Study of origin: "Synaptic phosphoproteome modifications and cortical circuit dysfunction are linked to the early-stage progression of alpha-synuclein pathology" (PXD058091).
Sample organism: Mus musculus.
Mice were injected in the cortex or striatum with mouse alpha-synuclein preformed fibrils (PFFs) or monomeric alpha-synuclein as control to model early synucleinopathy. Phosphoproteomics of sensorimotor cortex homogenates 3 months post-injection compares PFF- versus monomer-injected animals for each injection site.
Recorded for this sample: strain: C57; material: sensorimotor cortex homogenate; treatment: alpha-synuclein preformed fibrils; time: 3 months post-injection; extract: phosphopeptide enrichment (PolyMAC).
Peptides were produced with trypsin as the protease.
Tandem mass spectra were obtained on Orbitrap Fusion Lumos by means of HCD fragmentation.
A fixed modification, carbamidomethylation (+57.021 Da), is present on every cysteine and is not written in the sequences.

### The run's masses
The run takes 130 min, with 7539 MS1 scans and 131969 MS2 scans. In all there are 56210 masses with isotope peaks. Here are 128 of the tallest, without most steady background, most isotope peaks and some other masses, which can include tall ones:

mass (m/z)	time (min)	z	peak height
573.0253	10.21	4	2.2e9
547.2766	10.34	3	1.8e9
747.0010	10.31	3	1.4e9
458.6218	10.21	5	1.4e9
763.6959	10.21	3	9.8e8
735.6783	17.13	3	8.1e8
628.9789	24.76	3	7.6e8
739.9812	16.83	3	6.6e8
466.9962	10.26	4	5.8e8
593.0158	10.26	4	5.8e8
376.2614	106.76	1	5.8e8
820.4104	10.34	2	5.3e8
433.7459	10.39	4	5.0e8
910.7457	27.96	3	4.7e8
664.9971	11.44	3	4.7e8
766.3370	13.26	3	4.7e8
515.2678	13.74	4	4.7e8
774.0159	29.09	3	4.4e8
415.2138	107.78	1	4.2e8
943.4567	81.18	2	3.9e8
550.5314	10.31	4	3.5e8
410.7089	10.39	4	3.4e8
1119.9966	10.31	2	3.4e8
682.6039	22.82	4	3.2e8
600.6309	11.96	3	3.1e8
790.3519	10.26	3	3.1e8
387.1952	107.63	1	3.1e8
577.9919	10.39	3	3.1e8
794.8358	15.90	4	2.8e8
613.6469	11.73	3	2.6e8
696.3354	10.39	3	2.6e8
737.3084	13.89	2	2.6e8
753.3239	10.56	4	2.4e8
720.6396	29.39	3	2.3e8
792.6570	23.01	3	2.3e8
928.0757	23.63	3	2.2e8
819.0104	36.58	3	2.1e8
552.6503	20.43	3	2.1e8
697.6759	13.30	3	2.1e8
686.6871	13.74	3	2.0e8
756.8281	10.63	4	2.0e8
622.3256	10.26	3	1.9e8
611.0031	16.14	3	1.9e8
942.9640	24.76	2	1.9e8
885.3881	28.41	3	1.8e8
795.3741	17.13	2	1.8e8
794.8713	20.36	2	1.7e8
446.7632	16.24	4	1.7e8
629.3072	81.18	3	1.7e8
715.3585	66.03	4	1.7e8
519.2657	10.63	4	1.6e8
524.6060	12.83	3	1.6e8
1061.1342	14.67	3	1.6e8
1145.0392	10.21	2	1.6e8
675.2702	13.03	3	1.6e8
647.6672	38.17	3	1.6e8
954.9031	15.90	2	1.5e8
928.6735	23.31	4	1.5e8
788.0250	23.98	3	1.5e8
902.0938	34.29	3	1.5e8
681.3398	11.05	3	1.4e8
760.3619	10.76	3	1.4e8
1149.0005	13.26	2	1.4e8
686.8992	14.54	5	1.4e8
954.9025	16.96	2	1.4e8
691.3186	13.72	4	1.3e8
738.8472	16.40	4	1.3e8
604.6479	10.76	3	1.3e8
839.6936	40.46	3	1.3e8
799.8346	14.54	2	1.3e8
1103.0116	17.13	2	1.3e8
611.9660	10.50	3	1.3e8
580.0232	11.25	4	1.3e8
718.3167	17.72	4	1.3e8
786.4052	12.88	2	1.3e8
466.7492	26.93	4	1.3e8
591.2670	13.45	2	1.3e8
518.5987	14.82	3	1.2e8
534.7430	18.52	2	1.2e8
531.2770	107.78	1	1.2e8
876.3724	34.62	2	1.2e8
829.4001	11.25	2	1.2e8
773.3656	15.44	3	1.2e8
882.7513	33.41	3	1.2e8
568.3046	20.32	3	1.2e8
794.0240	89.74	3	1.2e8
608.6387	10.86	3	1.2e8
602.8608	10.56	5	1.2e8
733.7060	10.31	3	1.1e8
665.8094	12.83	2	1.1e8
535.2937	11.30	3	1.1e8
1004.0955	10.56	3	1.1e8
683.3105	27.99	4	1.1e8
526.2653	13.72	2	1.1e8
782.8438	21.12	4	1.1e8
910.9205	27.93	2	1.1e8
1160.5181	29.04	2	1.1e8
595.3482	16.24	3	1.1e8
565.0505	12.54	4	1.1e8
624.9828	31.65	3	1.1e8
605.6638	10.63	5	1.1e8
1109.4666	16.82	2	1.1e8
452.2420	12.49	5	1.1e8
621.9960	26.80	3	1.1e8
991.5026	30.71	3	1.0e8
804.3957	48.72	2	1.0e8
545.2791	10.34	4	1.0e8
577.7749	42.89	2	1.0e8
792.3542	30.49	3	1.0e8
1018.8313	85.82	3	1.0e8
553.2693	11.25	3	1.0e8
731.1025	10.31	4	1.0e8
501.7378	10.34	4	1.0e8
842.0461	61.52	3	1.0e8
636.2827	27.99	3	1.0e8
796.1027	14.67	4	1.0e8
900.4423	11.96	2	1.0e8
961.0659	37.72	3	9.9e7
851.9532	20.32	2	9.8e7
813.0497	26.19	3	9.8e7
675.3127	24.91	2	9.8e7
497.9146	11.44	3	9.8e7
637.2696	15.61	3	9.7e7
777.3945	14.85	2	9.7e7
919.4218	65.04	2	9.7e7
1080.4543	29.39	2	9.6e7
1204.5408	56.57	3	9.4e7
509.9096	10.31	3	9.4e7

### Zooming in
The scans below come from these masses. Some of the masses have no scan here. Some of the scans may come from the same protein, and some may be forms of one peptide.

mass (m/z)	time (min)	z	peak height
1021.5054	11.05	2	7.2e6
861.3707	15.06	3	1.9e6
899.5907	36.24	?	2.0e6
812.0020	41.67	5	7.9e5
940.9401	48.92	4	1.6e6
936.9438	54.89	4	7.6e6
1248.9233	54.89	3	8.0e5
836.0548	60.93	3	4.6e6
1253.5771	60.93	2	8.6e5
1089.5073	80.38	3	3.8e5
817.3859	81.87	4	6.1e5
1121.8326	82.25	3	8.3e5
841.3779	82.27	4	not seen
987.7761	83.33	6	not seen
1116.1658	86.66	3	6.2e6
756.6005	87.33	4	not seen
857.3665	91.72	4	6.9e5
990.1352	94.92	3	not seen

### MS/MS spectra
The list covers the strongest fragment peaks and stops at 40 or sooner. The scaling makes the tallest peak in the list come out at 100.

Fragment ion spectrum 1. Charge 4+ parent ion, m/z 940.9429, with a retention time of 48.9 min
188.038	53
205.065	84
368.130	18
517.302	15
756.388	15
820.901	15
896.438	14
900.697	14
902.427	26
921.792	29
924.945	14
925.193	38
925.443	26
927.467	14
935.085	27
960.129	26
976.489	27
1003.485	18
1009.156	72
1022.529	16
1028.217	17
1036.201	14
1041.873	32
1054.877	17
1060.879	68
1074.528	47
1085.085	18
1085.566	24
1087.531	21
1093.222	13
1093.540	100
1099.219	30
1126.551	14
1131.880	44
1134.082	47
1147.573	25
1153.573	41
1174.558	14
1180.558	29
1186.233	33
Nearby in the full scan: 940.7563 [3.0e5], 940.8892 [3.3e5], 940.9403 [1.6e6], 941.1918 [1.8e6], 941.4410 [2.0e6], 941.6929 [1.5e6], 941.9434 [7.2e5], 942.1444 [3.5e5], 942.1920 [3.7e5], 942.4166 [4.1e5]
What each peak is: y9++ 517.30, y21++ 1085.57, y22++ +P 1134.08, y22+++ 756.39, y26+++ 921.79, y27+++ +D 960.13, y28+++ +F 1009.16, y30+++ +PV 1074.53, y31+++ +G 1093.54, y32+++ +D 1131.88, y33+++ +Y 1186.23, b2+ +GM[Oxidation] 205.07, b3+ +Y 368.13, y22-H3PO4++ 1085.09, precursor-CH4SO++++ 924.95, precursor-CH4SO++++ isotope 925.19, precursor-CH4SO++++ 2nd isotope 925.44
Proposed sequence: GM[Oxidation]YDGPVFDLTTT[Phospho]PKGGTPAGSTRGS[Phospho]PTRPNPPVR (20%); or GM[Oxidation]YDGPVFDLT[Phospho]TTPKGGTPAGSTRGS[Phospho]PTRPNPPVR (20%); or GM[Oxidation]YDGPVFDLTTT[Phospho]PKGGT[Phospho]PAGSTRGSPTRPNPPVR (10%); or GM[Oxidation]YDGPVFDLT[Phospho]TTPKGGT[Phospho]PAGSTRGSPTRPNPPVR (10%); or other (40%)
Positional isomers that this scan does not fully resolve.

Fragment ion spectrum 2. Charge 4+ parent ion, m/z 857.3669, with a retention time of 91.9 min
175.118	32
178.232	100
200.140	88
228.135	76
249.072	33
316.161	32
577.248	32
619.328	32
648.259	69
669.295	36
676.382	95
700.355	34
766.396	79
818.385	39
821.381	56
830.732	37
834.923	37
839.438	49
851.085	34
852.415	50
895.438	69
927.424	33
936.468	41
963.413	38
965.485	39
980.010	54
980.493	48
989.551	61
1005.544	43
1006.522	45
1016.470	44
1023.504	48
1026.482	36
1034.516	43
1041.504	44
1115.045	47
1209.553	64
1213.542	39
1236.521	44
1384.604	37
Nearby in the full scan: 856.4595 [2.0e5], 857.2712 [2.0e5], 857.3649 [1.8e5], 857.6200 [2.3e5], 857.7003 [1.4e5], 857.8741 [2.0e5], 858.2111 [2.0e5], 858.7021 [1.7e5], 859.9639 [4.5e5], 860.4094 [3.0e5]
What each peak is: y1+ +R 175.12, y5+ 619.33, y6+ +F 766.40, y7+ +E 895.44, y8+ +Q 1023.50, y10+ +GE 1209.55, y16++ 980.01, y20-H3PO4++ 1115.05, b6-H3PO4+ 648.26
Proposed sequence: SRS[Phospho]PGT[Phospho]PAGEGSGS[Phospho]PPKWQIGEQEFEALMR (40%); or S[Phospho]RS[Phospho]PGTPAGEGSGS[Phospho]PPKWQIGEQEFEALMR (15%); or SRS[Phospho]PGT[Phospho]PAGEGS[Phospho]GSPPKWQIGEQEFEALMR (10%); or S[Phospho]RSPGT[Phospho]PAGEGSGS[Phospho]PPKWQIGEQEFEALMR (10%); or other (25%)
Positional isomers that this scan does not fully resolve.

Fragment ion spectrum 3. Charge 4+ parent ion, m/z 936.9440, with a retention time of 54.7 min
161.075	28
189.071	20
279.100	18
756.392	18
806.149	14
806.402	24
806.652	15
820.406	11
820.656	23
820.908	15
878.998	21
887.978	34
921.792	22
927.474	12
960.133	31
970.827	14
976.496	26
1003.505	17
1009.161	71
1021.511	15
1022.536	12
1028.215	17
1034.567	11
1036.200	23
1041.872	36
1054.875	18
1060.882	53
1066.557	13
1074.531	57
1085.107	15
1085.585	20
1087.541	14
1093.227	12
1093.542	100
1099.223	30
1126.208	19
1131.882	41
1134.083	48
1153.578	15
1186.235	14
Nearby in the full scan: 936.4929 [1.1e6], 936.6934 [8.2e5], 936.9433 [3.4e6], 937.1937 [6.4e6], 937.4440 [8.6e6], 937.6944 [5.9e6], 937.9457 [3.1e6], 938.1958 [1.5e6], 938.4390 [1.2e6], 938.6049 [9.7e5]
What each peak is: y20++ 1021.51, y22++ +PK 1134.08, y22+++ 756.39, y26+++ 921.79, y27+++ +D 960.13, y28+++ +F 1009.16, y30+++ +PV 1074.53, y31+++ +G 1093.54, y32+++ +D 1131.88, y33+++ +Y 1186.24, b2+ +GM 189.07, y15-H2O++ 820.91, a2+ 161.08, internal-YD 279.10
Proposed sequence: GMYDGPVFDLTTT[Phospho]PKGGTPAGSTRGS[Phospho]PTRPNPPVR (15%); or GMYDGPVFDLT[Phospho]TTPKGGTPAGSTRGS[Phospho]PTRPNPPVR (15%); or GMYDGPVFDLTTT[Phospho]PKGGT[Phospho]PAGSTRGSPTRPNPPVR (10%); or GMYDGPVFDLT[Phospho]TTPKGGT[Phospho]PAGSTRGSPTRPNPPVR (10%); or other (50%)
Positional isomers that this scan does not fully resolve.

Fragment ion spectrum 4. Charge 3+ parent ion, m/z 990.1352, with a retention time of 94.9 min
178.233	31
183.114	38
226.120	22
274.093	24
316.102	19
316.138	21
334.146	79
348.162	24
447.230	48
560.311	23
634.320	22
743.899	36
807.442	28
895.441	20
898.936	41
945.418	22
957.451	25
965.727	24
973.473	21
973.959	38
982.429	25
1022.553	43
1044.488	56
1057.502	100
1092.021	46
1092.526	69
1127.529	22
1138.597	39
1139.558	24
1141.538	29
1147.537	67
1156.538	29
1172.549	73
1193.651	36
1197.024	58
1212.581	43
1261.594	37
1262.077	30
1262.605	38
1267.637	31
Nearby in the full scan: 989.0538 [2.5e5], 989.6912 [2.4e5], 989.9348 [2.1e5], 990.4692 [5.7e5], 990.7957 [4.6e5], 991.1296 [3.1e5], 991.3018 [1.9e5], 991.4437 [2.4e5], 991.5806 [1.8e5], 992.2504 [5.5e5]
What each peak is: y6+ 807.44, y9+ +SMI 1138.60, y10+ +E 1267.64, y10++ 634.32, y15++ 973.47, y17++ +PA 1057.50, y20++ +LQS[Phospho] 1261.59, b3+ +VSM[Oxidation] 334.15, b4+ +I 447.23, b5+ +L 560.31, y18-H3PO4++ 1092.02, y20-H3PO4++ 1212.58, b3-H2O+ 316.14, precursor-H3PO4+++ 957.45, internal-SM[Oxidation]I 348.16, y18-H3PO4++ isotope 1092.53
Proposed sequence: VSM[Oxidation]ILQS[Phospho]PAFCEELESMIQEQFKK (90%)

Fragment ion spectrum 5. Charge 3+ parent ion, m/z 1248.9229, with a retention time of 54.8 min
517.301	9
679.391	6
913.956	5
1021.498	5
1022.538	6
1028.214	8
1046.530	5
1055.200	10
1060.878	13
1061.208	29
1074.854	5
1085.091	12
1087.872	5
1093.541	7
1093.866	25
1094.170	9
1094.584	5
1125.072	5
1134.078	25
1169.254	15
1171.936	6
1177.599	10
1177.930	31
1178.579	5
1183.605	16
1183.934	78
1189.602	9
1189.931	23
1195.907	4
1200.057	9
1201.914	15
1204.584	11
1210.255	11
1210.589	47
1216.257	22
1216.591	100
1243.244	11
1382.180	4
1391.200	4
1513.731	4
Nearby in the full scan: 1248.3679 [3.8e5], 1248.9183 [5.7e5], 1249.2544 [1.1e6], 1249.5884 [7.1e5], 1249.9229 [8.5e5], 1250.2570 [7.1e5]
What each peak is: y6+ 679.39, y9++ +PTR 517.30, y17++ 913.96, y20++ +GGT 1021.50, y22++ +PK 1134.08, y26++ 1382.18, y22-H3PO4++ 1085.09, y22-H2O++ 1125.07, precursor-H3PO4+++ 1216.26, precursor-NH3+++ 1243.24
Proposed sequence: GMYDGPVFDLTTT[Phospho]PKGGTPAGSTRGS[Phospho]PTRPNPPVR (30%); or GMYDGPVFDLTTT[Phospho]PKGGTPAGS[Phospho]TRGSPTRPNPPVR (5%); or GMYDGPVFDLT[Phospho]TTPKGGTPAGSTRGS[Phospho]PTRPNPPVR (5%); or other (60%)
Positional isomers that this scan does not fully resolve.

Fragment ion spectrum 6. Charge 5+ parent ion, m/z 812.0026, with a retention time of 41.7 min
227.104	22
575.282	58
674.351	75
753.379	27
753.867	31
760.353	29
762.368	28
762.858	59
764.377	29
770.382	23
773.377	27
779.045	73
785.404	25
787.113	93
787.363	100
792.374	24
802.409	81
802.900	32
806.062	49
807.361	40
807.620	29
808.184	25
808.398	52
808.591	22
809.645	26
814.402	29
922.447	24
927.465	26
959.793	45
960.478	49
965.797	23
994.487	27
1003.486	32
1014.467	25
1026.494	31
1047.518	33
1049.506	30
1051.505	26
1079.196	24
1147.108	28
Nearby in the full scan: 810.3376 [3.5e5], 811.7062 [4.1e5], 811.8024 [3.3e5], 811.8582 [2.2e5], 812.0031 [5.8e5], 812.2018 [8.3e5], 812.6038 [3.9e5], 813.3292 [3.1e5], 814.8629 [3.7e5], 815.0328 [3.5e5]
What each peak is: y5+ 575.28, y6+ +V 674.35, y7+ +Q 802.41, y9+ +GT 960.48, y10+ +S 1047.52, b9+ 785.40, b20-H2O++ 1003.49
Proposed sequence: GGTPAGSTRGS[Phospho]PTRPNPPVRNLHQSGFSLSGTQVDEGVR at M+2 (35%); or GGT[Phospho]PAGSTRGSPTRPNPPVRNLHQSGFSLSGTQVDEGVR at M+2 (10%); or other (55%)
Positional isomers that this scan does not fully resolve.

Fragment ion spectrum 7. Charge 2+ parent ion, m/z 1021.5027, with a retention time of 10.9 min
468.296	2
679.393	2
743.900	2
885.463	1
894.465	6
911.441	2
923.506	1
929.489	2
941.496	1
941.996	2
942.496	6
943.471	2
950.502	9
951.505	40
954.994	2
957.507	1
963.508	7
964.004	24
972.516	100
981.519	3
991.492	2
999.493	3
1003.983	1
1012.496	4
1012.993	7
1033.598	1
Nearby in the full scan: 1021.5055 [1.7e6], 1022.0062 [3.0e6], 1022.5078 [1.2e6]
What each peak is: y4+ 468.30, y6+ +PN 679.39, y9+ +PTR 1033.60, b11-H3PO4+ 911.44, b19-H3PO4++ 885.46, precursor-H3PO4++ 972.52, precursor-H2O++ 1012.50, precursor-NH3++ 1012.99
Proposed sequence: GGTPAGSTRGS[Phospho]PTRPNPPVR (40%); or GGT[Phospho]PAGSTRGSPTRPNPPVR (5%); or GGTPAGS[Phospho]TRGSPTRPNPPVR (5%); or other (50%)
Positional isomers that this scan does not fully resolve.

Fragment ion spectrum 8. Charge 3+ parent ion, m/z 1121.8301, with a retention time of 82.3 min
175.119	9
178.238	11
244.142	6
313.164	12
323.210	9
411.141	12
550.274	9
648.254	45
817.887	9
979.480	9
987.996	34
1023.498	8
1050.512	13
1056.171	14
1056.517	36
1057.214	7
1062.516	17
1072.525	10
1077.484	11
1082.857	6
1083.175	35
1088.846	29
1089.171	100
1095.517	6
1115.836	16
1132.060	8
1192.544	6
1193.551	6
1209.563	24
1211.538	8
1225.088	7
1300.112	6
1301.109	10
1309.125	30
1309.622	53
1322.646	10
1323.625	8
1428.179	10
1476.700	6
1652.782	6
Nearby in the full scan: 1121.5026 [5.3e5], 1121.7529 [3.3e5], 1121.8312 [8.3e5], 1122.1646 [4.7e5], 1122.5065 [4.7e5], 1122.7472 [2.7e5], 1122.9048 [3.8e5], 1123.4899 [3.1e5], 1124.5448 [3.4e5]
What each peak is: y1+ +R 175.12, y8+ 1023.50, y10+ +GE 1209.56, y11+ +I 1322.65, y13+ +W[Oxidation]Q 1652.78, y16++ +PPK 988.00, y20++ 1132.06, y22++ +GE 1225.09, y24++ +PA 1309.13, b2+ +SR 244.14, b3+ +S[Phospho] 411.14, y10-NH3+ 1192.54, y13-H2O++ 817.89, y16-NH3++ 979.48, y24-H2O++ 1300.11, b3-H3PO4+ 313.16, b6-H3PO4+ 648.25, precursor-H3PO4+++ 1088.85, internal-PPK 323.21, precursor-H3PO4+++ isotope 1089.17, y10-NH3+ isotope 1193.55, y24++ isotope 1309.62
Proposed sequence: SRS[Phospho]PGT[Phospho]PAGEGSGSPPKW[Oxidation]QIGEQEFEALMR at M+1 (90%)

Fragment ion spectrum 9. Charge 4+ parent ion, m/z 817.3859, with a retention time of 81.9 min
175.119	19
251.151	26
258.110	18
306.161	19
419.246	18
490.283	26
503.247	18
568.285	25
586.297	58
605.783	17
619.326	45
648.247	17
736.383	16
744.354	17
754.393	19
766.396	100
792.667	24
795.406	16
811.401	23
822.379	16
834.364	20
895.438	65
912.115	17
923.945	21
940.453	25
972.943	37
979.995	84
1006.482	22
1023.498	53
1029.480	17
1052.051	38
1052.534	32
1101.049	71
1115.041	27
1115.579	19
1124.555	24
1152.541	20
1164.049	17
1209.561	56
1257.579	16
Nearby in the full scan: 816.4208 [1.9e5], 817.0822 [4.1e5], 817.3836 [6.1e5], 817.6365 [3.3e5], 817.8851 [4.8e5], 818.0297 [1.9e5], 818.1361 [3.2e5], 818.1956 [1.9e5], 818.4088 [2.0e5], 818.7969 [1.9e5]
What each peak is: y1+ +R 175.12, y2+ +M 306.16, y3+ +L 419.25, y4+ +A 490.28, y5+ +E 619.33, y6+ +F 766.40, y7+ +E 895.44, y8+ +Q 1023.50, y9+ +E 1152.54, y10+ +G 1209.56, y16++ 980.00, b6+ 586.30, b8+ +PA 754.39, b10+ +GE 940.45, b19++ 972.94, b20++ +I 1029.48, y8-H2O++ 503.25, y20-H3PO4++ 1115.04, b6-H2O+ 568.29, b8-H2O+ 736.38, b14-H3PO4++ 605.78, b19-H3PO4++ 923.95, internal-EQ 258.11
Proposed sequence: SRSPGTPAGEGSGS[Phospho]PPKWQIGEQEFEALMR (80%); or SRSPGTPAGEGS[Phospho]GSPPKWQIGEQEFEALMR (20%)
Positional isomers that this scan does not fully resolve.

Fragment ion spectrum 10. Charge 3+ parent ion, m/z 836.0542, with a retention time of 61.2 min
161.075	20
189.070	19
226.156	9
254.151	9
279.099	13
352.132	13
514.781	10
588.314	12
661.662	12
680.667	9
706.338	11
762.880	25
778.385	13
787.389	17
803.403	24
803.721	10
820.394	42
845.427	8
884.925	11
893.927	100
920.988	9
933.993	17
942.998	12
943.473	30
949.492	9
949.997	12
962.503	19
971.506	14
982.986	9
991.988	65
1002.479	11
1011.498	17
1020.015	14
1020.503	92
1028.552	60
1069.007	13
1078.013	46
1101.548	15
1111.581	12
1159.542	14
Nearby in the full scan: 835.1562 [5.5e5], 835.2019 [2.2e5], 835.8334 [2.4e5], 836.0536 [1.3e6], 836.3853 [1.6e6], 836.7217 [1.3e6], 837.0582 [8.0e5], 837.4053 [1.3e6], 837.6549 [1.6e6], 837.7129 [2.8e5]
What each peak is: y6+ 588.31, y9+ +GGT 803.40, y11+ +PK 1028.55, y11++ 514.78, y14++ +TTT[Phospho] 706.34, y15++ +L 762.88, y16++ +D 820.39, y17++ +F 893.93, y18++ +V 943.47, y19++ +P 991.99, y20++ +G 1020.50, y21++ +D 1078.01, y22++ +Y 1159.54, b2+ +GM 189.07, b3+ +Y 352.13, y12-H3PO4+ 1111.58, y17-H2O++ 884.93, y19-H3PO4++ 943.00, y19-H2O++ 982.99, y20-H3PO4++ 971.51, y20-H2O++ 1011.50, y21-H2O++ 1069.01, a2+ 161.08, internal-PK 226.16, internal-GPV 254.15, internal-YD 279.10
Proposed sequence: GMYDGPVFDLTTT[Phospho]PKGGTPAGSTR (75%); or GMYDGPVFDLT[Phospho]TTPKGGTPAGSTR (15%); or GMYDGPVFDLTT[Phospho]TPKGGTPAGSTR (5%)
Positional isomers that this scan does not fully resolve.

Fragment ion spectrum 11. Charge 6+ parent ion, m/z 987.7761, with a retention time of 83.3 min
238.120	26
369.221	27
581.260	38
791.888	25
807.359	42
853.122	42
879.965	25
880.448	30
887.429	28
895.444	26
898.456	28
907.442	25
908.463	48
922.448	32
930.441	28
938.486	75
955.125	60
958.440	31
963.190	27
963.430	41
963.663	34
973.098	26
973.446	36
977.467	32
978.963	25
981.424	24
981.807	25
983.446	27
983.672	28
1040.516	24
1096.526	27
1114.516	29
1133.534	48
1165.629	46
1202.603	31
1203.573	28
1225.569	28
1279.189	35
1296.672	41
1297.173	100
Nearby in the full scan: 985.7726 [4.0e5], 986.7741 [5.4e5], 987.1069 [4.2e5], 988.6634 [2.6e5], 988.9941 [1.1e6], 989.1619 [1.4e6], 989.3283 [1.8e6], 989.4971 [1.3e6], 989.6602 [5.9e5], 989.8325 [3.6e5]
What each peak is: none made
Proposed sequence: unassigned

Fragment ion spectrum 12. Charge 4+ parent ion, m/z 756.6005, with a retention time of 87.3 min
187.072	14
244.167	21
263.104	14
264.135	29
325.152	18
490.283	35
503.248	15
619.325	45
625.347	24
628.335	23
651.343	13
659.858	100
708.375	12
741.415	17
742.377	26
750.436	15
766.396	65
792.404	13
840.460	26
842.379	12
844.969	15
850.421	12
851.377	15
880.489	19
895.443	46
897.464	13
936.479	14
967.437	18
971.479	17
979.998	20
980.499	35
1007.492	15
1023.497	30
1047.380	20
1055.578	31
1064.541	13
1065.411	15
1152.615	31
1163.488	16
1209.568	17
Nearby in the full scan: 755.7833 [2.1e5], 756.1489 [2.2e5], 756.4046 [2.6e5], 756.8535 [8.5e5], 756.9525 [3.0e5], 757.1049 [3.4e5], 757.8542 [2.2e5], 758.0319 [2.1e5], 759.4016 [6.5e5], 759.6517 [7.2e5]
What each peak is: y4+ 490.28, y5+ +E 619.33, y6+ +F 766.40, y7+ +E 895.44, y8+ +Q 1023.50, y10+ +GE 1209.57, y16++ 980.00, b17++ 851.38, y8-H2O++ 503.25, y16-NH3++ 971.48, b4-H3PO4+ 325.15, b12-H2O+ 1047.38, internal-PPKWQI 750.44, y16++ isotope 980.50
Proposed sequence: S[Phospho]PGTPAGEGSGSPPKWQIGEQEFEALMR (65%); or SPGT[Phospho]PAGEGSGSPPKWQIGEQEFEALMR (15%); or SPGTPAGEGSGS[Phospho]PPKWQIGEQEFEALMR (5%); or other (15%)
Positional isomers that this scan does not fully resolve.

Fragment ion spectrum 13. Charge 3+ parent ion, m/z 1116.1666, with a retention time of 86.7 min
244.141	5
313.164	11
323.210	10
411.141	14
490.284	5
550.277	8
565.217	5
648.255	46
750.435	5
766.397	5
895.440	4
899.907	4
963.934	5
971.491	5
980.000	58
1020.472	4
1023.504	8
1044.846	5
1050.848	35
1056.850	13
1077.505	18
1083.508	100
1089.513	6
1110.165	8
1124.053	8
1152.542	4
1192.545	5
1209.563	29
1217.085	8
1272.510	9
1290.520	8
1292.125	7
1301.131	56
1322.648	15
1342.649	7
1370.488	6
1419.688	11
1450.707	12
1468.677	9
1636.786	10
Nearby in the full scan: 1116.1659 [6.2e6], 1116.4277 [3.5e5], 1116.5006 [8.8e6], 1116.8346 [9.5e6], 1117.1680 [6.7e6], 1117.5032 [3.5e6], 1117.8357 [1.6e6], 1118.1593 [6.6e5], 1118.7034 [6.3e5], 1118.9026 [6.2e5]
What each peak is: y4+ 490.28, y6+ +FE 766.40, y7+ +E 895.44, y8+ +Q 1023.50, y9+ +E 1152.54, y10+ +G 1209.56, y11+ +I 1322.65, y12+ +Q 1450.71, y13+ +W 1636.79, y16++ +PPK 980.00, y20++ 1124.05, y22++ +GE 1217.09, y24++ +PA 1301.13, y27++ +PGT[Phospho] 1468.68, b2+ +SR 244.14, b3+ +S[Phospho] 411.14, b5+ +PG 565.22, y10-NH3+ 1192.55, y16-NH3++ 971.49, y24-H2O++ 1292.13, y25-H3PO4++ 1342.65, y27-H3PO4++ 1419.69, b3-H3PO4+ 313.16, b6-H3PO4+ 648.26, b14-H3PO4+ 1290.52, b14-H2O+ 1370.49, b18-H3PO4++ 899.91, b19-H3PO4++ 963.93, b20-H3PO4++ 1020.47, precursor-H3PO4+++ 1083.51, precursor-H2O+++ 1110.17, internal-PPK 323.21, internal-PPKWQI 750.44
Proposed sequence: SRS[Phospho]PGT[Phospho]PAGEGSGSPPKWQIGEQEFEALMR (95%)

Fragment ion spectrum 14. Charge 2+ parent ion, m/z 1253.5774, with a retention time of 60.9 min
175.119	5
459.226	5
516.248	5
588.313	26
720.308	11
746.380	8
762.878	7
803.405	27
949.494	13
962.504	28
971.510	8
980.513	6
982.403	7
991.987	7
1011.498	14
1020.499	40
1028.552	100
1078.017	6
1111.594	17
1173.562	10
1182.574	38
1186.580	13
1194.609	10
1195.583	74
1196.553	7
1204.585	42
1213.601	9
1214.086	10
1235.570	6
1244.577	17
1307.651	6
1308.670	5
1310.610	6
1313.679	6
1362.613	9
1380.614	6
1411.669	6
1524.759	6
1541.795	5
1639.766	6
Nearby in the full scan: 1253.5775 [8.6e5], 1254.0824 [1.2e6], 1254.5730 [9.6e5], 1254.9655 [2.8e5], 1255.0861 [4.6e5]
What each peak is: y1+ +R 175.12, y6+ 588.31, y8+ +GT 746.38, y9+ +G 803.41, y11+ +PK 1028.55, y13+ +TT[Phospho] 1310.61, y14+ +T 1411.67, y15+ +L 1524.76, y15++ 762.88, y16+ +D 1639.77, y19++ +PVF 991.99, y20++ +G 1020.50, y21++ +D 1078.02, b7+ 720.31, b9+ +FD 982.40, y12-H3PO4+ 1111.59, y14-H3PO4+ 1313.68, y16-H3PO4+ 1541.80, y20-H3PO4++ 971.51, y20-H2O++ 1011.50, b13-H3PO4+ 1380.61, precursor-H3PO4++ 1204.59, precursor-H2O++ 1244.58, internal-PVFD 459.23
Proposed sequence: GMYDGPVFDLTTT[Phospho]PKGGTPAGSTR (98%)

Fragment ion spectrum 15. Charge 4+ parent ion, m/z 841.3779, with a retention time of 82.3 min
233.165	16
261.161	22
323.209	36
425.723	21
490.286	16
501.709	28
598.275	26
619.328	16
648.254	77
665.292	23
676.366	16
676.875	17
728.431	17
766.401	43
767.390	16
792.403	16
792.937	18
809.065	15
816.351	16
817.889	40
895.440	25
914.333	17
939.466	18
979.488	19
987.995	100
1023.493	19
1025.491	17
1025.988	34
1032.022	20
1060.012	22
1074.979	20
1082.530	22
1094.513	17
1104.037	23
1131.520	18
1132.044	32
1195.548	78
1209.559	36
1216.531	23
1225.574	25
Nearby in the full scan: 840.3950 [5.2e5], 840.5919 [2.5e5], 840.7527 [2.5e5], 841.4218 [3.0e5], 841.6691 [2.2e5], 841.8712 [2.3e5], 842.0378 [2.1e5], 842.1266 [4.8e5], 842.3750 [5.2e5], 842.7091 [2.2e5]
Relative to scan 13, this peptide measures about 16.00 Da heavier. Recurring here: scan 13's y4+, y6+, y7+, y8+ and y10+. Moved by the same mass, divided by the ion's charge: that scan's y16++ to 988.00, y20++ to 1132.04.
What each peak is: y4+ 490.29, y5+ +E 619.33, y6+ +F 766.40, y7+ +E 895.44, y8+ +Q 1023.49, y10+ +GE 1209.56, y15++ 939.47, y16++ +P 988.00, y18++ +GS 1060.01, y20++ +GS 1132.04, b8+ 914.33, y13-H2O++ 817.89, y16-NH3++ 979.49, y19-H2O++ 1094.51, b6-H3PO4+ 648.25, b8-H3PO4+ 816.35, b10-H3PO4++ 501.71, internal-PPK 323.21
Proposed sequence: S[Phospho]RSPGT[Phospho]PAGEGSGSPPKW[Oxidation]QIGEQEFEALMR (85%); or other (15%)

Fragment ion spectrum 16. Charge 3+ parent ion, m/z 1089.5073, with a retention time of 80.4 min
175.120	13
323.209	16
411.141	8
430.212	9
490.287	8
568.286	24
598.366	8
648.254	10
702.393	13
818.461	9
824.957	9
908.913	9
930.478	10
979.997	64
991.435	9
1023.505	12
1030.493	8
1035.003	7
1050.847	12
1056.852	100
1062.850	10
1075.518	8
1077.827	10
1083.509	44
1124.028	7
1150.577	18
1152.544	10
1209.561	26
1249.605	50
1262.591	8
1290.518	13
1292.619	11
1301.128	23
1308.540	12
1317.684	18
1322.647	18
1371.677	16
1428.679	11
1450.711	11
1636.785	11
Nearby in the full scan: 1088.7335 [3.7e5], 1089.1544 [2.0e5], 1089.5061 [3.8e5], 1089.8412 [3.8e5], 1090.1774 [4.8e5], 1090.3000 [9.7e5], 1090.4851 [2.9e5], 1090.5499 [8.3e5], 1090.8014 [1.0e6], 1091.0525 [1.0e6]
Relative to scan 13, this peptide measures about 79.98 Da lighter. Shared peaks include that scan's y8+, y9+, y10+, y11+, y12+, y13+, y16++ and y24++. Moved by the same mass, divided by the ion's charge: that scan's y27++ to 1428.68.
What each peak is: y1+ +R 175.12, y4+ +ALM 490.29, y8+ 1023.51, y9+ +E 1152.54, y10+ +G 1209.56, y11+ +I 1322.65, y12+ +Q 1450.71, y13+ +W 1636.79, y16++ +PPK 980.00, y24++ 1301.13, y27++ +PGT 1428.68, b3+ +SRS[Phospho] 411.14, b14+ 1308.54, b18++ 908.91, y24-NH3++ 1292.62, b6-H3PO4+ 568.29, b6-H2O+ 648.25, b14-H2O+ 1290.52, precursor-H3PO4+++ 1056.85, precursor-H2O+++ 1083.51, internal-PPK 323.21
Proposed sequence: SRS[Phospho]PGTPAGEGSGSPPKWQIGEQEFEALMR (70%); or S[Phospho]RSPGTPAGEGSGSPPKWQIGEQEFEALMR (15%)
Positional isomers that this scan does not fully resolve.

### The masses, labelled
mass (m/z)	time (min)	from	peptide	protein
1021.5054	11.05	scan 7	GGTPAGSTRGS[Phospho]PTRPNPPVR (only a guess)	Dpysl3, if the peptide is right
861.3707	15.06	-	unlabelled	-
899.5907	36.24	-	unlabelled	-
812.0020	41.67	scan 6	GGTPAGSTRGS[Phospho]PTRPNPPVRNLHQSGFSLSGTQVDEGVR at M+2 (only a guess)	Dpysl3, if the peptide is right
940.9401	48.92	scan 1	GM[Oxidation]YDGPVFDLTTT[Phospho]PKGGTPAGSTRGS[Phospho]PTRPNPPVR (only a guess)	Dpysl3, if the peptide is right
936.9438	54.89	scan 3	GMYDGPVFDLTTT[Phospho]PKGGTPAGSTRGS[Phospho]PTRPNPPVR (only a guess)	Dpysl3, if the peptide is right
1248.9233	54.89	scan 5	GMYDGPVFDLTTT[Phospho]PKGGTPAGSTRGS[Phospho]PTRPNPPVR (only a guess)	Dpysl3, if the peptide is right
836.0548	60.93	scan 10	GMYDGPVFDLTTT[Phospho]PKGGTPAGSTR (site uncertain)	Dpysl3
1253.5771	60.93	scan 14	GMYDGPVFDLTTT[Phospho]PKGGTPAGSTR	Dpysl3
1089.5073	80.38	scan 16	SRS[Phospho]PGTPAGEGSGSPPKWQIGEQEFEALMR (site uncertain)	Add1
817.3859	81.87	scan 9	SRSPGTPAGEGSGS[Phospho]PPKWQIGEQEFEALMR (site uncertain)	Add1
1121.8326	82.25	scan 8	SRS[Phospho]PGT[Phospho]PAGEGSGSPPKW[Oxidation]QIGEQEFEALMR at M+1	Add1
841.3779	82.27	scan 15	S[Phospho]RSPGT[Phospho]PAGEGSGSPPKW[Oxidation]QIGEQEFEALMR	Add1
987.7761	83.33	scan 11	unlabelled	-
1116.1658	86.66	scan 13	SRS[Phospho]PGT[Phospho]PAGEGSGSPPKWQIGEQEFEALMR	Add1
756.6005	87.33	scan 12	S[Phospho]PGTPAGEGSGSPPKWQIGEQEFEALMR (site uncertain)	Add1
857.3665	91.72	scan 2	SRS[Phospho]PGT[Phospho]PAGEGSGS[Phospho]PPKWQIGEQEFEALMR (only a guess)	Add1, if the peptide is right
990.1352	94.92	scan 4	VSM[Oxidation]ILQS[Phospho]PAFCEELESMIQEQFKK	Add1

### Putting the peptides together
- Scans 4, 8, 9, 12, 13, 15 and 16: 3 peptides of Alpha-adducin (Add1, Q9QYC0). These scans cover residues 58-81 and 353-382 of its 735 residues. Scan 2 may belong here too.